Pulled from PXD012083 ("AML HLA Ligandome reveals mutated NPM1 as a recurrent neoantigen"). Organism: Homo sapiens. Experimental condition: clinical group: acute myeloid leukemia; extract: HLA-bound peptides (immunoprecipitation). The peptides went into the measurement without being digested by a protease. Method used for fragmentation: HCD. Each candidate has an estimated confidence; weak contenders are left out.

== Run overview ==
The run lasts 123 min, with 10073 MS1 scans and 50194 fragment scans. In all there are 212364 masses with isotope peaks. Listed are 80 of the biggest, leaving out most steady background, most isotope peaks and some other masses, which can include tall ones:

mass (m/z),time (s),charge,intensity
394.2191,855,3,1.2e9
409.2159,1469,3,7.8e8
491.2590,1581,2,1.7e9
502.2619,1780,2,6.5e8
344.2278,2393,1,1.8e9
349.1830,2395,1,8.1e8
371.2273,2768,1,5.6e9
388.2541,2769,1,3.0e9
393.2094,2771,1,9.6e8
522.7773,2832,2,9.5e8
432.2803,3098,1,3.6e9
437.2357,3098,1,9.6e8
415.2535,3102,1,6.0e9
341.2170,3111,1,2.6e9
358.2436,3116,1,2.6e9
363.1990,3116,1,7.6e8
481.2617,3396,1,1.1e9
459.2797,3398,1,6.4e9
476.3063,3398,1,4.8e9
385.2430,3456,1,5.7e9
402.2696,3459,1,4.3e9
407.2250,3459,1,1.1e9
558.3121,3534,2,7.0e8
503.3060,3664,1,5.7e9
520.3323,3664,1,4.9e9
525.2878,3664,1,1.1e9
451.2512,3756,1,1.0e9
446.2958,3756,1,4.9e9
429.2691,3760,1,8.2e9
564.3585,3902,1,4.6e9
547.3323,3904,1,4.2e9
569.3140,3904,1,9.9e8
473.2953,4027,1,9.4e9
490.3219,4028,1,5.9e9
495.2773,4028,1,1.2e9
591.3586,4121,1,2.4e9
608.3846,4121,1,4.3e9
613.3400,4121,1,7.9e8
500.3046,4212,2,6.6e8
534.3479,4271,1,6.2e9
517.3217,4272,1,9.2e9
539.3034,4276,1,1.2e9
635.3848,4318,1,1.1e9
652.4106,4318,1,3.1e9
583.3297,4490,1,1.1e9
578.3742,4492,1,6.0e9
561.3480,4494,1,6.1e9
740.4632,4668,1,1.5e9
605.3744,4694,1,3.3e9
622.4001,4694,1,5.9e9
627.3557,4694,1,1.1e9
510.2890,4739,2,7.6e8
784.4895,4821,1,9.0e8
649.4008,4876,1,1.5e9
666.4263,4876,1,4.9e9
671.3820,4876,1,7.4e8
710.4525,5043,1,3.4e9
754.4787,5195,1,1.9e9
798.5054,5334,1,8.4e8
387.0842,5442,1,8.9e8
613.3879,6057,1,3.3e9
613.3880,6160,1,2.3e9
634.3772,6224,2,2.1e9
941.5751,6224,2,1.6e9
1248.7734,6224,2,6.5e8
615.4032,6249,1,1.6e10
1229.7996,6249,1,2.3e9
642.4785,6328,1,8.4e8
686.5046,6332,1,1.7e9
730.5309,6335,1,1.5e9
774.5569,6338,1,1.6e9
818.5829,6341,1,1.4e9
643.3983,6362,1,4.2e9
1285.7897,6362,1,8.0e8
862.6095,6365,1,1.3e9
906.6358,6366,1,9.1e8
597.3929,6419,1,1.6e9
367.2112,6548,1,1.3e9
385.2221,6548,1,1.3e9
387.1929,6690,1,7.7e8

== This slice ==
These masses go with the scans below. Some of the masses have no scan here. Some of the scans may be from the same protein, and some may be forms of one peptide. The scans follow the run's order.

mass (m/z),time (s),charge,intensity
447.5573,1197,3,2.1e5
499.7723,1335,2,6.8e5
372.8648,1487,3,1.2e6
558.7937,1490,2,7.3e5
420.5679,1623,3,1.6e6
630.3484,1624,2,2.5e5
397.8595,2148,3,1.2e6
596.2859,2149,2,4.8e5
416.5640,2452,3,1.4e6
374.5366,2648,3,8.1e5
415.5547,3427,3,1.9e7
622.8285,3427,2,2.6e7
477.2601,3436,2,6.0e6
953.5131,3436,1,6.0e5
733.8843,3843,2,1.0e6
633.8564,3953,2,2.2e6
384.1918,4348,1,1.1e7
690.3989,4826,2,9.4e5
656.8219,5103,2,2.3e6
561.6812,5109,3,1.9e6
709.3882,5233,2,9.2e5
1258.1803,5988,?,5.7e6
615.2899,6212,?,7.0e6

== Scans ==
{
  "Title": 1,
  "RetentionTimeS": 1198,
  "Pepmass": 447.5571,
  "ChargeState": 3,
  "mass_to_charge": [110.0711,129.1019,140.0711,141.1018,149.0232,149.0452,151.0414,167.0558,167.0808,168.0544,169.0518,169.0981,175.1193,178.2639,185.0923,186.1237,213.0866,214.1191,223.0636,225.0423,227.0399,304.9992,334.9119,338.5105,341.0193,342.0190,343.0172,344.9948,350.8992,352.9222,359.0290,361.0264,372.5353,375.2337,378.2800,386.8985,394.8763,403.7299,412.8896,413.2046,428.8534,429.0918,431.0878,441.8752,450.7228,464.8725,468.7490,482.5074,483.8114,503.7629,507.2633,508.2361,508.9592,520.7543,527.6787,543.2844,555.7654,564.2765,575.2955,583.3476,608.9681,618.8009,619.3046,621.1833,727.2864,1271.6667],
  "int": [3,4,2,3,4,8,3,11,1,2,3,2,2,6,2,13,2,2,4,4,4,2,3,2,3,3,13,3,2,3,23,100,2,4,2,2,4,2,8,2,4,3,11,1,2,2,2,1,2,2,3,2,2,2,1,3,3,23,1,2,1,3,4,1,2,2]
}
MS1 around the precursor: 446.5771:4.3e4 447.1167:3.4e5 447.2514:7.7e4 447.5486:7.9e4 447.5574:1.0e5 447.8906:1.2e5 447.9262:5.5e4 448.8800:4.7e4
Peak identities: no assignments
Peptide call: not identified

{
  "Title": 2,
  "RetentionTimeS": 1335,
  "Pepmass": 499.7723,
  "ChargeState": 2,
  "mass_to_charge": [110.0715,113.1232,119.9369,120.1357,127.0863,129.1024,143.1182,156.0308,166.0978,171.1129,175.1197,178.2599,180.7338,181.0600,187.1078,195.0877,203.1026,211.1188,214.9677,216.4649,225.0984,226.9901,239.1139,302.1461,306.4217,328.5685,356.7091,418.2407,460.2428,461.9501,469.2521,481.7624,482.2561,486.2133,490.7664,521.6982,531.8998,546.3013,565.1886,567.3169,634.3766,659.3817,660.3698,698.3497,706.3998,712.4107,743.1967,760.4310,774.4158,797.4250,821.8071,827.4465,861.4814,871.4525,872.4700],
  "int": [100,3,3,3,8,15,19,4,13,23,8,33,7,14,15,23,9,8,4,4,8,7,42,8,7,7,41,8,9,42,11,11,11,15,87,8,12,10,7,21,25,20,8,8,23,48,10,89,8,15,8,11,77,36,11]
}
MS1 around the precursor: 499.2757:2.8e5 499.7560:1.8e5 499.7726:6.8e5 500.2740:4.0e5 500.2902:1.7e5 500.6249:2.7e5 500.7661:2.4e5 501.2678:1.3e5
Peak identities: 175.12 is y1, 418.24 is y4, 546.30 is y5, 659.38 is y6, 760.43 is y7, 861.48 is y8, 239.11 is b2, 302.15 is y3-NH3, 211.12 is a2, 490.77 is p-H2O^2+, 187.11 is int(VS), 203.10 is int(TT), 110.07 is imm(H)
Peptide call: HTTLQVSGR
Match confidence: confident, 98%

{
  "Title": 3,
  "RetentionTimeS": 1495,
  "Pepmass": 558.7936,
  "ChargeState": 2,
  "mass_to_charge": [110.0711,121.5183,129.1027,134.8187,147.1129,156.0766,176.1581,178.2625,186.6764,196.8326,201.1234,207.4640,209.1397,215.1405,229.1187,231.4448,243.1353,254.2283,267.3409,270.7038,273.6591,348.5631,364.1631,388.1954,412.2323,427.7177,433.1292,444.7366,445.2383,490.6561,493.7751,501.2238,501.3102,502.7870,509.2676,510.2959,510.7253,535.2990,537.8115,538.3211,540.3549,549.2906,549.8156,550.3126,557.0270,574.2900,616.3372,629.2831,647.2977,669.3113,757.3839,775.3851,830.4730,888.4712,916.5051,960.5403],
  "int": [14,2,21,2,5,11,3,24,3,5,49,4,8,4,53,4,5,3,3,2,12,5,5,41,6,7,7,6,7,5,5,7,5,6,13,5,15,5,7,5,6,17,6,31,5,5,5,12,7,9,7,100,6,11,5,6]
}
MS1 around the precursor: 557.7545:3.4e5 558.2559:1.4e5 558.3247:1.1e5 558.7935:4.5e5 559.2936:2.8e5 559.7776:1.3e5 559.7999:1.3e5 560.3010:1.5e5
Peak identities: 147.11 is y1, 412.23 is y3, 549.29 is y4, 775.39 is y6, 388.20 is y6^2+, 888.47 is y7, 444.74 is y7^2+, 229.12 is b2, 129.10 is y1-H2O, 201.12 is a2, 364.16 is int(PEH), 501.22 is int(PEHH), 629.28 is int(PEHHQ), 110.07 is imm(H), 445.24 is y7^2+ isotope
Peptide call: DIIPEHHQK
Match confidence: confident, 99%

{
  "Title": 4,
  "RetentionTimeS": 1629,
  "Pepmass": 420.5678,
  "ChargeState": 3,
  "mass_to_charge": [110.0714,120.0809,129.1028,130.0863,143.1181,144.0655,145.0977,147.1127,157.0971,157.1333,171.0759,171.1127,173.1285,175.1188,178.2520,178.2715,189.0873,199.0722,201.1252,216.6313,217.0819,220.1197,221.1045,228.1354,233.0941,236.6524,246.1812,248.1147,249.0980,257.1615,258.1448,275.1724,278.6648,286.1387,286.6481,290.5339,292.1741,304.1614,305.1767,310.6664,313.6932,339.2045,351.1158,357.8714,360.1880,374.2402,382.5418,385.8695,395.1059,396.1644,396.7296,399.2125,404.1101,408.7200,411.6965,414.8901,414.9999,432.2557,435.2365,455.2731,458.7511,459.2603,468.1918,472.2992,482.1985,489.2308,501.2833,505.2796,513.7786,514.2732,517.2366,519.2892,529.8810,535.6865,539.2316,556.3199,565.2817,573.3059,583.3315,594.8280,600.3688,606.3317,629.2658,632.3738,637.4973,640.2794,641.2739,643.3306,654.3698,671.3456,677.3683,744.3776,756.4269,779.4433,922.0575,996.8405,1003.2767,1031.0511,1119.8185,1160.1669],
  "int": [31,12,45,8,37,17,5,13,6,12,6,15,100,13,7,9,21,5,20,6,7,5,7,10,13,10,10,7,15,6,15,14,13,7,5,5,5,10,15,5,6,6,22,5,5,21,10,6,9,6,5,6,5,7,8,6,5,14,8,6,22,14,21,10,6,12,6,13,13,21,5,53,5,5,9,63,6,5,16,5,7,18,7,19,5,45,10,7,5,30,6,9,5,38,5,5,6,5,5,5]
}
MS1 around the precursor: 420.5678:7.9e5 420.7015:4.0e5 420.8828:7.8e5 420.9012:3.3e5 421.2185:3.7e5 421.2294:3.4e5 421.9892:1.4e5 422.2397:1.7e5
Peak identities: 147.11 is y1, 275.17 is y2, 374.24 is y3, 505.28 is y4, 606.33 is y5, 677.37 is y6, 594.83 is y10^2+, 455.27 is b4, 228.14 is b4^2+, 583.33 is b5, 292.17 is b5^2+, 654.37 is b6, 129.10 is y1-H2O, 130.09 is y1-NH3, 257.16 is y2-H2O, 258.14 is y2-NH3, 157.13 is a2, 414.89 is p-NH3^3+
Peptide call: ALRNQATMVQK
Match confidence: probable, 90%
Probable co-eluting peptide: DTQHFISKER [z=3] - 175.12 is y1, 217.08 is b2, 304.16 is y2, 432.26 is y3, 482.20 is b4, 519.29 is y4, 629.27 is b5, 632.37 is y5, 779.44 is y6

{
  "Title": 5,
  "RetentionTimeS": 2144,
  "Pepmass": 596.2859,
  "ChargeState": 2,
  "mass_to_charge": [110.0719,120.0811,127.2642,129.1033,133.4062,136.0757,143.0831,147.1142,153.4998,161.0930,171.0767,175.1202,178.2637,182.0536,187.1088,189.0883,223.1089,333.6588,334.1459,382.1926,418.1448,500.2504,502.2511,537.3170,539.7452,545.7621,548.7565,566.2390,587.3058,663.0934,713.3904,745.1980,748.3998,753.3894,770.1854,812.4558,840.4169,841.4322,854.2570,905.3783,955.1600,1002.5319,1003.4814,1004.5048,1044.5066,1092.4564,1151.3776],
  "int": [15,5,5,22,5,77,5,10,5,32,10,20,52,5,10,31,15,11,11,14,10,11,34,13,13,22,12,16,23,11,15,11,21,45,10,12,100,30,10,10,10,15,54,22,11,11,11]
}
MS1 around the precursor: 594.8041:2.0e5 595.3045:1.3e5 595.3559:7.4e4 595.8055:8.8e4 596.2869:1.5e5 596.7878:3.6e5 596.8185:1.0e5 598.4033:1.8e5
Peak identities: 175.12 is y1, 537.32 is y4, 753.39 is y6, 840.42 is y7, 1003.48 is y8, 502.25 is y8^2+, 545.76 is y9^2+, 189.09 is b2, 171.08 is b2-H2O, 334.15 is b3-H2O, 161.09 is a2, 120.08 is imm(F), 136.08 is imm(Y)
Peptide call: TSYSSEFSKR
Match confidence: confident, 99%

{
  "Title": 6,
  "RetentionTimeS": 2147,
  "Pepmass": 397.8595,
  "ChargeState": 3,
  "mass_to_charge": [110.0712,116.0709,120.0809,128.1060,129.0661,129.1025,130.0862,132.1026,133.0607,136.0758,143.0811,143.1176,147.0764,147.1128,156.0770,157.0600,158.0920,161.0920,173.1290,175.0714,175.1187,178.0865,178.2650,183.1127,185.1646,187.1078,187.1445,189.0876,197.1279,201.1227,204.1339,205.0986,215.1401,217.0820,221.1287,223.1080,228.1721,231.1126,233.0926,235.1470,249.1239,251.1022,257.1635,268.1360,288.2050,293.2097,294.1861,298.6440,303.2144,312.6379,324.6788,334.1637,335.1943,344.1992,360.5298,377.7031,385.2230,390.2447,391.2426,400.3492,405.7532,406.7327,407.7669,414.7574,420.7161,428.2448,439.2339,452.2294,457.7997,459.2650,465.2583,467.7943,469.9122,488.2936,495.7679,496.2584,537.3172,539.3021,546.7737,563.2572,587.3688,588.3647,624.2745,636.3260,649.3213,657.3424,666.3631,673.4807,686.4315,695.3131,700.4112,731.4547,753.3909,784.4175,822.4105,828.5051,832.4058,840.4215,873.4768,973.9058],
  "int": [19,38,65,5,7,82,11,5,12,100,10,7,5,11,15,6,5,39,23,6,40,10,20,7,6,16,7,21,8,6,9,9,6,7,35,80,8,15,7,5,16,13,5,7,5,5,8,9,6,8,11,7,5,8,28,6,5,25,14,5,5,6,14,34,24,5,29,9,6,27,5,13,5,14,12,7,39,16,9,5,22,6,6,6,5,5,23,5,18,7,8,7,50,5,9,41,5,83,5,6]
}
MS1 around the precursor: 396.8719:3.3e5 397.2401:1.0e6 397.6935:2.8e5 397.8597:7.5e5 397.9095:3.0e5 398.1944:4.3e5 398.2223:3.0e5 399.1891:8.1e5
Same neutral mass as scan 5, in a different charge state and at about the same time. Shared peaks include scan 5's b2, y1, y4, y6 and y7.
Peak identities: 175.12 is y1, 303.21 is y2, 390.24 is y3, 537.32 is y4, 666.36 is y5, 753.39 is y6, 840.42 is y7, 420.72 is y7^2+, 189.09 is b2, 158.09 is y1-NH3, 324.68 is y5-H2O^2+, 822.41 is y7-H2O, 161.09 is a2, 120.08 is imm(F), 136.08 is imm(Y)
Peptide call: TSYSSEFSKR
Match confidence: confident, 99%

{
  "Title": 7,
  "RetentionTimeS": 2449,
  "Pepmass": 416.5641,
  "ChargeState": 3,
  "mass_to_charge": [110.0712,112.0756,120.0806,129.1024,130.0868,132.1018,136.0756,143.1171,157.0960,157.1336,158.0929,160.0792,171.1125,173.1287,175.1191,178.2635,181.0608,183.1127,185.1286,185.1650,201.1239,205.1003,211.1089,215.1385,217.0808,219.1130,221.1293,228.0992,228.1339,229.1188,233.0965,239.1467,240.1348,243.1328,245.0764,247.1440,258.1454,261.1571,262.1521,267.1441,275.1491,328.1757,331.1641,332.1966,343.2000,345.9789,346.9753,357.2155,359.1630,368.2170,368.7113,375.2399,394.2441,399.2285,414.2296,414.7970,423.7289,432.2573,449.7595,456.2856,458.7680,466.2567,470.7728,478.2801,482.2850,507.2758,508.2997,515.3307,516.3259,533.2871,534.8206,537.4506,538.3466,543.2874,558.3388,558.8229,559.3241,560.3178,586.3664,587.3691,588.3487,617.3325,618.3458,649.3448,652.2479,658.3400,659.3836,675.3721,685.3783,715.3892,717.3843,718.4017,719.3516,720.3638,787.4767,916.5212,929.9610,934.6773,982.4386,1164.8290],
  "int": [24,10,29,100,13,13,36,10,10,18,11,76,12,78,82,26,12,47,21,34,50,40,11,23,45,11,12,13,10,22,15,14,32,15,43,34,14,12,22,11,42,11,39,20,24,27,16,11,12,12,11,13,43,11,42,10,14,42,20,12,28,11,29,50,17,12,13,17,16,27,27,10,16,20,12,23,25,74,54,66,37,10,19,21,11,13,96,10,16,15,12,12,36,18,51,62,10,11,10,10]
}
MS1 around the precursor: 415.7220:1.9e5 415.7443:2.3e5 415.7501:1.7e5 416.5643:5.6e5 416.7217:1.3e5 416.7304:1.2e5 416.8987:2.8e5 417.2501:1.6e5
Peak identities: 175.12 is y1, 262.15 is y2, 375.24 is y3, 432.26 is y4, 560.32 is y5, 659.38 is y6, 787.48 is y7, 394.24 is y7^2+, 916.52 is y8, 458.77 is y8^2+, 508.30 is y9^2+, 558.82 is y10^2+, 233.10 is b2, 158.09 is y1-NH3, 543.29 is y5-NH3, 449.76 is y8-H2O^2+, 205.10 is a2, 240.13 is int(GIS-H2O), 258.15 is int(GIS), 357.22 is int(VEK), 456.29 is int(VEKV), 559.32 is y10^2+ isotope
Peptide call: MTVEKVQGISR
Match confidence: confident, 99%

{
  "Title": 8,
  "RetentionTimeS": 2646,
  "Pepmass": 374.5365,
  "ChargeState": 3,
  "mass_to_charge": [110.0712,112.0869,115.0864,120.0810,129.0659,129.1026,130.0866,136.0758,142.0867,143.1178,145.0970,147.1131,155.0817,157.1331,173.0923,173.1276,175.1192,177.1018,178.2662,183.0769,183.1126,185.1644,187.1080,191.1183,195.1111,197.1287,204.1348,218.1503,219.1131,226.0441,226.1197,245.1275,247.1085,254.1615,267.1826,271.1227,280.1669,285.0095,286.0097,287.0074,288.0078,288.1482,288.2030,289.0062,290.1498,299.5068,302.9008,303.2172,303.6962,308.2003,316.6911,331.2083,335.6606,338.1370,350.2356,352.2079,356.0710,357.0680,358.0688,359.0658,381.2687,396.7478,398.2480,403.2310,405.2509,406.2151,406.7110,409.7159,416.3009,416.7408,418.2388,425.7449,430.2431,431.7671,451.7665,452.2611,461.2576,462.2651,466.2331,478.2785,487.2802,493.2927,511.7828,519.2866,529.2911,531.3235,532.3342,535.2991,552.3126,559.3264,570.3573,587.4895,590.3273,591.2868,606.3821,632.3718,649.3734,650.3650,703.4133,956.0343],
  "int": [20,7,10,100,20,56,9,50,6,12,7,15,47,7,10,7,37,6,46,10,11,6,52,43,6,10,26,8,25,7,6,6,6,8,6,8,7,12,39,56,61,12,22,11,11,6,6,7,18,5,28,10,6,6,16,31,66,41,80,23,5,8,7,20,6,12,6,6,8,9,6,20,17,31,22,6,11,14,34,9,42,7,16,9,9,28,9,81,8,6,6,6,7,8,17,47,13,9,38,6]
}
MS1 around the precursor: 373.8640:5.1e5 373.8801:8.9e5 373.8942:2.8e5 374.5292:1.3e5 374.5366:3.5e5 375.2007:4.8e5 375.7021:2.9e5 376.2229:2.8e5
Peak identities: 288.20 is y2, 403.23 is y3, 531.32 is y4, 632.37 is y5, 316.69 is y5^2+, 703.41 is y6, 352.21 is y6^2+, 425.74 is y7^2+, 461.26 is y8^2+, 591.29 is b6, 416.74 is y7-H2O^2+, 452.26 is y8-H2O^2+, 183.08 is b2-H2O, 173.09 is a2, 290.15 is int(AAF), 112.09 is imm(R-NH3), 120.08 is imm(F)
Peptide call: EAAFATKDRL
Match confidence: confident, 99%

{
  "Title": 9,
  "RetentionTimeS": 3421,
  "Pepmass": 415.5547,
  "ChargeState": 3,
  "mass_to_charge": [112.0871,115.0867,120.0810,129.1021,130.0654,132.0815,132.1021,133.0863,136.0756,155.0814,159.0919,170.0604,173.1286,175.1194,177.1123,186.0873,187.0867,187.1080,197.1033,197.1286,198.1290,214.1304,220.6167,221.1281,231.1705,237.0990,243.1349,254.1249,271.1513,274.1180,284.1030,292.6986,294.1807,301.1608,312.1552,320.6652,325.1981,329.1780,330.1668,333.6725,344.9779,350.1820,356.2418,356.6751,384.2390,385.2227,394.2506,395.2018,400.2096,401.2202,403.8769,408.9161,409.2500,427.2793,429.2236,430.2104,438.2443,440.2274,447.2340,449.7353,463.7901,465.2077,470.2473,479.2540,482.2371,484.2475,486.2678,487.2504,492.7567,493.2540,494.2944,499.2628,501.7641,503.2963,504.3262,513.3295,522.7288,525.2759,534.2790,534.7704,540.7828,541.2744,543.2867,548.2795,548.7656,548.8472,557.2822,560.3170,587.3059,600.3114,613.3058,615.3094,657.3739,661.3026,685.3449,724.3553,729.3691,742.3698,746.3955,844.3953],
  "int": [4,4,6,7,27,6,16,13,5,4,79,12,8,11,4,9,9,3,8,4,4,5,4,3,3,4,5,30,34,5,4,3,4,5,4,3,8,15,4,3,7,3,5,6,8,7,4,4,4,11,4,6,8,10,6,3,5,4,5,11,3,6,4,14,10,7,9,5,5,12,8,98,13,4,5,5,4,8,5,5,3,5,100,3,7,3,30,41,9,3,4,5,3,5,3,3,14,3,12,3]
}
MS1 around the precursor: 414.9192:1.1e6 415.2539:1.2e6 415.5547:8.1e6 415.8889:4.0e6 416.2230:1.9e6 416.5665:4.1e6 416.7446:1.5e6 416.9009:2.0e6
Peak identities: 132.10 is y1, 503.30 is y4, 560.32 is y5, 746.40 is y6, 271.15 is b2, 384.24 is b3, 499.26 is b4, 685.34 is b5, 742.37 is b6, 449.74 is b7^2+, 493.25 is b8^2+, 557.28 is b9^2+, 243.13 is y2-NH3, 329.18 is y3-H2O, 330.17 is y3-NH3, 486.27 is y4-NH3, 543.29 is y5-NH3, 729.37 is y6-NH3, 844.40 is y7-NH3, 254.12 is b2-NH3, 482.24 is b4-NH3, 724.36 is b6-H2O, 484.25 is b8-H2O^2+, 548.28 is b9-H2O^2+, 548.77 is b9-NH3^2+, 356.24 is a3, 214.13 is int(GR), 301.16 is int(GRS), 385.22 is int(RID), 400.21 is int(WGR), 429.22 is int(GRSQ), 112.09 is imm(R-NH3), 159.09 is imm(W)
Peptide call: NRIDWGRSQL
Match confidence: confident, 99%

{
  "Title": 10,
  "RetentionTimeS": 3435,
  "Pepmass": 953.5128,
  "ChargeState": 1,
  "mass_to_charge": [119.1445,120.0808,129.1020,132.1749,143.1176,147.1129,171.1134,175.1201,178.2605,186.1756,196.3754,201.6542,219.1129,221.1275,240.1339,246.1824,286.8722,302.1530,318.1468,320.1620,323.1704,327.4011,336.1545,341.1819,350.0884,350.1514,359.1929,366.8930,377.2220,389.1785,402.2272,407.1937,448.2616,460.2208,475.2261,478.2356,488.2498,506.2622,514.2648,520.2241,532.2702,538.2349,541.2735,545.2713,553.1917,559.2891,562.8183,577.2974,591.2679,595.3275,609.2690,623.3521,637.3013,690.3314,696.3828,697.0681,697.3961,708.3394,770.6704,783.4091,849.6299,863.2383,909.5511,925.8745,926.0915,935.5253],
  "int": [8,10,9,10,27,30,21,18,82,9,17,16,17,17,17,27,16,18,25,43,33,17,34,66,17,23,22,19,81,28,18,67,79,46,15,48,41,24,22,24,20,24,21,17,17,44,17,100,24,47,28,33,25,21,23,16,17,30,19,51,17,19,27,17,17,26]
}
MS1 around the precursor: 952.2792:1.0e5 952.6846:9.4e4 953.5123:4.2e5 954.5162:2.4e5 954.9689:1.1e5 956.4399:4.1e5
Peak identities: 147.11 is y1, 246.18 is y2, 377.22 is y3, 448.26 is y4, 595.33 is y5, 696.38 is y6, 783.41 is y7, 171.11 is b2, 359.19 is b4, 506.26 is b5, 577.30 is b6, 708.34 is b7, 129.10 is y1-H2O, 341.18 is b4-H2O, 488.25 is b5-H2O, 559.29 is b6-H2O, 690.33 is b7-H2O, 143.12 is a2, 302.15 is int(AMV), 318.15 is int(STF-H2O), 320.16 is int(TFA), 336.15 is int(STF), 350.15 is int(FAM), 407.19 is int(STFA), 120.08 is imm(F)
Peptide call: AVSTFAMVK
Match confidence: confident, 99%

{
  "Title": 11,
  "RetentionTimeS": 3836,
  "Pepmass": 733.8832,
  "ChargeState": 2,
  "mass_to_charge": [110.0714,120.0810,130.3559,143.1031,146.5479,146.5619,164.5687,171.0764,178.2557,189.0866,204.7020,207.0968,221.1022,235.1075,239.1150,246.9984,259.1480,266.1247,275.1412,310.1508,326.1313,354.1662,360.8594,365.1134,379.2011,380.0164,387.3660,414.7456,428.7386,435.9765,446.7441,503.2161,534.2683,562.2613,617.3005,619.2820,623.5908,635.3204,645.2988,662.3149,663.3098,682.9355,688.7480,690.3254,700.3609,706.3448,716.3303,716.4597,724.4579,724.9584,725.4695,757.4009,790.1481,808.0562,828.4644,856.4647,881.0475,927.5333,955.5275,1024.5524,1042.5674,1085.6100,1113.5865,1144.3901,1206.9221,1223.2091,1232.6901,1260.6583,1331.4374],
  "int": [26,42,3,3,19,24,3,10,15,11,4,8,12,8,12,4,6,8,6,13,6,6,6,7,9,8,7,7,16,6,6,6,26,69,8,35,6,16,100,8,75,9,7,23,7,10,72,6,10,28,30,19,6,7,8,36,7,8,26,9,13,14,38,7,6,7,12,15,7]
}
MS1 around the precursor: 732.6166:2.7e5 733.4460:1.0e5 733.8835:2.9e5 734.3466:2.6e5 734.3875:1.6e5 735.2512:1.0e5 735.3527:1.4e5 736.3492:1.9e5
Peak identities: 207.10 is y2, 354.17 is y3, 700.36 is b6, 757.40 is b7, 379.20 is b7^2+, 856.46 is b8, 428.74 is b8^2+, 955.53 is b9, 1042.57 is b10, 1113.59 is b11, 1260.66 is b12, 189.09 is y2-H2O, 1024.55 is b10-H2O, 828.46 is a8, 927.53 is a9, 1085.61 is a11, 120.08 is imm(F)
Peptide call: RLSNTQGVVSAFST
Match confidence: confident, 99%

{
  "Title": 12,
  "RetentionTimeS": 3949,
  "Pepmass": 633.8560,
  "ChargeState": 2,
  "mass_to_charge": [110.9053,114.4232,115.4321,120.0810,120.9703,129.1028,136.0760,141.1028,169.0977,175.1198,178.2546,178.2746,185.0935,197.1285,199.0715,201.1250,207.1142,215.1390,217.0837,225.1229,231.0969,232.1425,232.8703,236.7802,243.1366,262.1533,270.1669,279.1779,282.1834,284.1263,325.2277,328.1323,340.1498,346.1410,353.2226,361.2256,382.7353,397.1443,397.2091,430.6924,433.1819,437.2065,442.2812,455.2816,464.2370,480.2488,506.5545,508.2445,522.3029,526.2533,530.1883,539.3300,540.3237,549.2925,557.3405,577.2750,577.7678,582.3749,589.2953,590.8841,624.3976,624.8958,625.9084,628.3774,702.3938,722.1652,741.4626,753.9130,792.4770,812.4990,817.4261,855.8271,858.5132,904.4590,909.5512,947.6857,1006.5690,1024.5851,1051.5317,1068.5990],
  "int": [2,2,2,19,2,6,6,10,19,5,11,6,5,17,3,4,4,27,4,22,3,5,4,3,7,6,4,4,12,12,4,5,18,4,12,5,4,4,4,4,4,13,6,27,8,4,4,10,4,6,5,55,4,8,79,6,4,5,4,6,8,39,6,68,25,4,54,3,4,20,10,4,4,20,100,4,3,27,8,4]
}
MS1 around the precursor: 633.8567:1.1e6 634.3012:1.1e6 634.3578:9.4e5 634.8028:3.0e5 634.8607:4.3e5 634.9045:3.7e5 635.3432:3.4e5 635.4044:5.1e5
Peak identities: 175.12 is y1, 262.15 is y2, 361.23 is y3, 557.34 is y5, 628.38 is y6, 741.46 is y7, 812.50 is y8, 909.55 is y9, 455.28 is y9^2+, 1024.59 is y10, 243.14 is b2, 526.25 is b5, 442.28 is y4-H2O, 539.33 is y5-H2O, 540.32 is y5-NH3, 1006.57 is y10-H2O, 225.12 is b2-H2O, 340.15 is b3-H2O, 437.21 is b4-H2O, 508.24 is b5-H2O, 215.14 is a2, 141.10 is int(PA-CO), 169.10 is int(PA), 197.13 is int(PV), 282.18 is int(PAL), 284.13 is int(DPA), 353.22 is int(PALA), 397.21 is int(LDPA)
Peptide call: ELDPALAPVVSR
Match confidence: confident, 99%
Probable co-eluting peptide: ESFSDYPPLGR [z=2] - 217.08 is b2, 232.14 is y2, 702.39 is y6, 817.43 is y7, 904.46 is y8, 1051.53 is y9

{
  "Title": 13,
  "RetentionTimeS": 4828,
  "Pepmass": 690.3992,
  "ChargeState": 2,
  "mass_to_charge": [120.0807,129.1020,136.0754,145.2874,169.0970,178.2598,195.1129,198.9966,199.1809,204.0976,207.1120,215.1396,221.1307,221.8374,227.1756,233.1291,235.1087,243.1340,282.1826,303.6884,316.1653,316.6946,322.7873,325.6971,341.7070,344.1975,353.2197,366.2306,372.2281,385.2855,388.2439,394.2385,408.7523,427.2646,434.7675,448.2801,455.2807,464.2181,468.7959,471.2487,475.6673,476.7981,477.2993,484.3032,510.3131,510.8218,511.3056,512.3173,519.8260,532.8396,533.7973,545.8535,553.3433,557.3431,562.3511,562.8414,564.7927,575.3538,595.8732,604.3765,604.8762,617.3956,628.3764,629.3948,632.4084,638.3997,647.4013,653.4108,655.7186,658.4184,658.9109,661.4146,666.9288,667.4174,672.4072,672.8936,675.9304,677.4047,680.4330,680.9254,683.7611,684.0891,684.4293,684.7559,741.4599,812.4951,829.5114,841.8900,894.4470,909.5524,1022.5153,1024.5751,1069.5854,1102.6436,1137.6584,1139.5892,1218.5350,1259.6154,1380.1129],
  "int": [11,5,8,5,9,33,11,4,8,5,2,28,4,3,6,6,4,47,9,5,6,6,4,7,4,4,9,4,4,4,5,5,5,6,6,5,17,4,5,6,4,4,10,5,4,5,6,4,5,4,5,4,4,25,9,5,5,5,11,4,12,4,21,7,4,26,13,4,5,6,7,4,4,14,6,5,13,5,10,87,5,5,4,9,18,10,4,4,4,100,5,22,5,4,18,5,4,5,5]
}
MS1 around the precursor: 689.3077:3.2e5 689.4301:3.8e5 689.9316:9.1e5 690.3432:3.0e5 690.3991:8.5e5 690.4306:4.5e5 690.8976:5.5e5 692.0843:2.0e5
Compared with scan 12, this peptide measures about 113.09 Da heavier. Recurring here: that scan's y5, y6, y7, y8, y9, y9^2+ and y10.
Peak identities: 557.34 is y5, 628.38 is y6, 741.46 is y7, 812.50 is y8, 909.55 is y9, 455.28 is y9^2+, 1024.58 is y10, 1137.66 is y11, 243.13 is b2, 471.25 is b4, 344.20 is y3-NH3, 215.14 is a2, 282.18 is int(PAL), 353.22 is int(PALA)
Peptide call: LELDPALAPVVSR
Match confidence: confident, 99%

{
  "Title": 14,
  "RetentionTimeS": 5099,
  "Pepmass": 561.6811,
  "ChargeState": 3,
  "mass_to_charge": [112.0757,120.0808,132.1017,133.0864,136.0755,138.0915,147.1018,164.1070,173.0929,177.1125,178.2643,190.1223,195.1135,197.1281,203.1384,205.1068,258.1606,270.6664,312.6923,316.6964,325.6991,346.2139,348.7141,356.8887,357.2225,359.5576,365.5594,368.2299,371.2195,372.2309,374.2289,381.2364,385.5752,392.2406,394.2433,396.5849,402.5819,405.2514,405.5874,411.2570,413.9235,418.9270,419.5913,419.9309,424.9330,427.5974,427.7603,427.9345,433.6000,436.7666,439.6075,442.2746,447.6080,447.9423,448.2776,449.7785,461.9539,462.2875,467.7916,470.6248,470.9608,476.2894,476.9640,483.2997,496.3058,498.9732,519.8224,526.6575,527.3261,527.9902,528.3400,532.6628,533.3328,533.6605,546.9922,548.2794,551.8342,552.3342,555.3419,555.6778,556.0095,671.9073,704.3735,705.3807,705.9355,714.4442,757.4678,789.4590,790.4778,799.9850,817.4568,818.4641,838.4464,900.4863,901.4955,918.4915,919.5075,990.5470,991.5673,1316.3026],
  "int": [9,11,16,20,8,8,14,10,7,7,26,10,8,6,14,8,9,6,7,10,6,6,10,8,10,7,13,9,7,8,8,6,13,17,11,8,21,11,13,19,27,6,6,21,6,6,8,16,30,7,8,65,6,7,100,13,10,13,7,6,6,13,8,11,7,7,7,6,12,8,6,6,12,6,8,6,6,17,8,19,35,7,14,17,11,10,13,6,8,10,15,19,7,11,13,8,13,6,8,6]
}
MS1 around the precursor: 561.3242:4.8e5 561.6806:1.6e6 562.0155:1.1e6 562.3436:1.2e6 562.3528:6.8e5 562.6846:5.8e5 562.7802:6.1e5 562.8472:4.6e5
Peak identities: no assignments
Peptide call: none found

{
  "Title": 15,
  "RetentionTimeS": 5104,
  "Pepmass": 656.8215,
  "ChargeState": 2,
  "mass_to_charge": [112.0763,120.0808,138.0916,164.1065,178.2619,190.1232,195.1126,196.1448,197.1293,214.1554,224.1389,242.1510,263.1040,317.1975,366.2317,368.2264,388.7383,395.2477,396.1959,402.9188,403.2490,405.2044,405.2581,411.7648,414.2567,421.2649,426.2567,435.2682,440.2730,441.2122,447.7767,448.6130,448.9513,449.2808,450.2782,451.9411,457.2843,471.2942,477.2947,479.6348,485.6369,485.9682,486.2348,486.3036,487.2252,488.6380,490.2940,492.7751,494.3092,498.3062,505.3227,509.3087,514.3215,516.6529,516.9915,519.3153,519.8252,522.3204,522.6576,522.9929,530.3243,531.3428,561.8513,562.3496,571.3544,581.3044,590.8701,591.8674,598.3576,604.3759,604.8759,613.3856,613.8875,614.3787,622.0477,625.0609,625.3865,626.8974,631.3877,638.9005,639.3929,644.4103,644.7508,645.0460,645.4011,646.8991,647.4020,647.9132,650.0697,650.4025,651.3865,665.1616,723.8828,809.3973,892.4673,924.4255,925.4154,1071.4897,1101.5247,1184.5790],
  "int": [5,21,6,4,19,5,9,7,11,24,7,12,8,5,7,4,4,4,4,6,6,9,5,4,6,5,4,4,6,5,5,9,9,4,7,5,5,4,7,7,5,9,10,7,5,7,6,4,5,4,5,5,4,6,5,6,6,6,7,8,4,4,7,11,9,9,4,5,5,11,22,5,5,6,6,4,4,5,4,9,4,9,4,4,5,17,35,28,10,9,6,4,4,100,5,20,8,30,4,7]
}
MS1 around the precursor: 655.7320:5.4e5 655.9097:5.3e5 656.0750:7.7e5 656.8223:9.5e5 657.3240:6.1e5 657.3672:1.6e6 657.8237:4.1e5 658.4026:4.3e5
Peak identities: 581.30 is y5, 809.40 is y7, 405.20 is y7^2+, 924.43 is y8, 1071.49 is y9, 1184.58 is y10, 242.15 is b2, 396.20 is y7-H2O^2+, 224.14 is b2-H2O, 486.23 is b4-H2O, 214.16 is a2, 120.08 is imm(F)
Peptide call: QLFDPMTGTFR
Match confidence: confident, 99%

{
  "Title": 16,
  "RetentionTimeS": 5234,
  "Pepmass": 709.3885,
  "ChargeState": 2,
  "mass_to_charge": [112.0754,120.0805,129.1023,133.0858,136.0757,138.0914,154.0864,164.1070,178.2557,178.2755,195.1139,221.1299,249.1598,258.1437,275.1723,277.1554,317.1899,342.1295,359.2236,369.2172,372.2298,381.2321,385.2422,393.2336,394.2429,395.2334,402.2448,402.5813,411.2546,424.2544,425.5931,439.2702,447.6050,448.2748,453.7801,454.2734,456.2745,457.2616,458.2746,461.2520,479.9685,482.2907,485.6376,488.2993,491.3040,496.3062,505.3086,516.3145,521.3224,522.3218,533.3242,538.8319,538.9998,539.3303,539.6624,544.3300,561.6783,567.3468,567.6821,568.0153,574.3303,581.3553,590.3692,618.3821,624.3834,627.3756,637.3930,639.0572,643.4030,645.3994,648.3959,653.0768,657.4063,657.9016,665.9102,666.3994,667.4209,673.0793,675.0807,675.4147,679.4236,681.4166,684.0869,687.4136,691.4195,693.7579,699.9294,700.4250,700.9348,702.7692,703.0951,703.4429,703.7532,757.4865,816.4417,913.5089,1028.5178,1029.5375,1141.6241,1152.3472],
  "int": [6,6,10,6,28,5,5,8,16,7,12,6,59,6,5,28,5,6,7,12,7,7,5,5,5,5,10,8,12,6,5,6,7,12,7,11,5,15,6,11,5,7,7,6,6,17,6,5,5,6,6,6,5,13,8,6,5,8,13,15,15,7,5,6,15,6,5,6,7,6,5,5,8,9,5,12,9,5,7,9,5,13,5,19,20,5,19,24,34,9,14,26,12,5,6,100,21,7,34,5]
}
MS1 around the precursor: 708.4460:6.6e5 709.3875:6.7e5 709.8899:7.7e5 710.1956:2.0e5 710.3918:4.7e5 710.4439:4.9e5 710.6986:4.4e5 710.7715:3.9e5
Peak identities: 461.25 is y5, 574.33 is y6, 687.41 is y7, 816.44 is y8, 913.51 is y9, 457.26 is y9^2+, 1028.52 is y10, 1141.62 is y11, 277.16 is b2, 372.23 is b3-H2O, 249.16 is a2, 342.13 is int(DPE), 136.08 is imm(Y)
Peptide call: YILDPELLGASAR
Match confidence: confident, 99%

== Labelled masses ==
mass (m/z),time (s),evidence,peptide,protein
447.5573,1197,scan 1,unknown,-
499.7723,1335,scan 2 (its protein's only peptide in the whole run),HTTLQVSGR,PALB2 (rests on one peptide)
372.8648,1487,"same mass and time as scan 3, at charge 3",DIIPEHHQK,EXOC7
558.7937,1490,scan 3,DIIPEHHQK,EXOC7
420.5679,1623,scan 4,ALRNQATMVQK,DGKZ
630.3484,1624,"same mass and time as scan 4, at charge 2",ALRNQATMVQK,DGKZ
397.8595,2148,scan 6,TSYSSEFSKR,EXOC7
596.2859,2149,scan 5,TSYSSEFSKR,EXOC7
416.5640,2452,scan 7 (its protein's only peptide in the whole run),MTVEKVQGISR,GGNBP2 (rests on one peptide)
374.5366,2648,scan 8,EAAFATKDRL,MAZ
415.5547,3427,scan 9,NRIDWGRSQL,VMA22
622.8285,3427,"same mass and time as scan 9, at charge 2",NRIDWGRSQL,VMA22
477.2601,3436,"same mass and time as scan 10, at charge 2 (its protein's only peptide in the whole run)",AVSTFAMVK,DHCR7 (rests on one peptide)
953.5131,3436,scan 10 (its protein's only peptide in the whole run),AVSTFAMVK,DHCR7 (rests on one peptide)
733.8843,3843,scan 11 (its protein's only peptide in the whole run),RLSNTQGVVSAFST,ATP5PO (rests on one peptide)
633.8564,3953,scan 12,ELDPALAPVVSR,AIP
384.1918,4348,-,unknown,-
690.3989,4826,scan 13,LELDPALAPVVSR,AIP
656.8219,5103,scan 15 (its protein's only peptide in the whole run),QLFDPMTGTFR,GTF2E1 (rests on one peptide)
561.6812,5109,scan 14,unknown,-
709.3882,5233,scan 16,YILDPELLGASAR,DGKZ
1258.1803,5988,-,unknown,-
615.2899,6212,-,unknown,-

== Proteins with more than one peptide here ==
- Scans 3, 5 and 6: 2 peptides of Exocyst complex component 7 (EXOC7, Q9UPT5). These scans cover residues 384-392 and 534-543 of its 735 residues.
- Scans 4 and 16: 2 peptides of Diacylglycerol kinase zeta (DGKZ, Q13574). These scans cover residues 614-624 and 748-760 of its 928 residues.
- Scans 12 and 13: 2 peptides of AH receptor-interacting protein (AIP, O00170). These scans cover residues 292-304 of its 330 residues.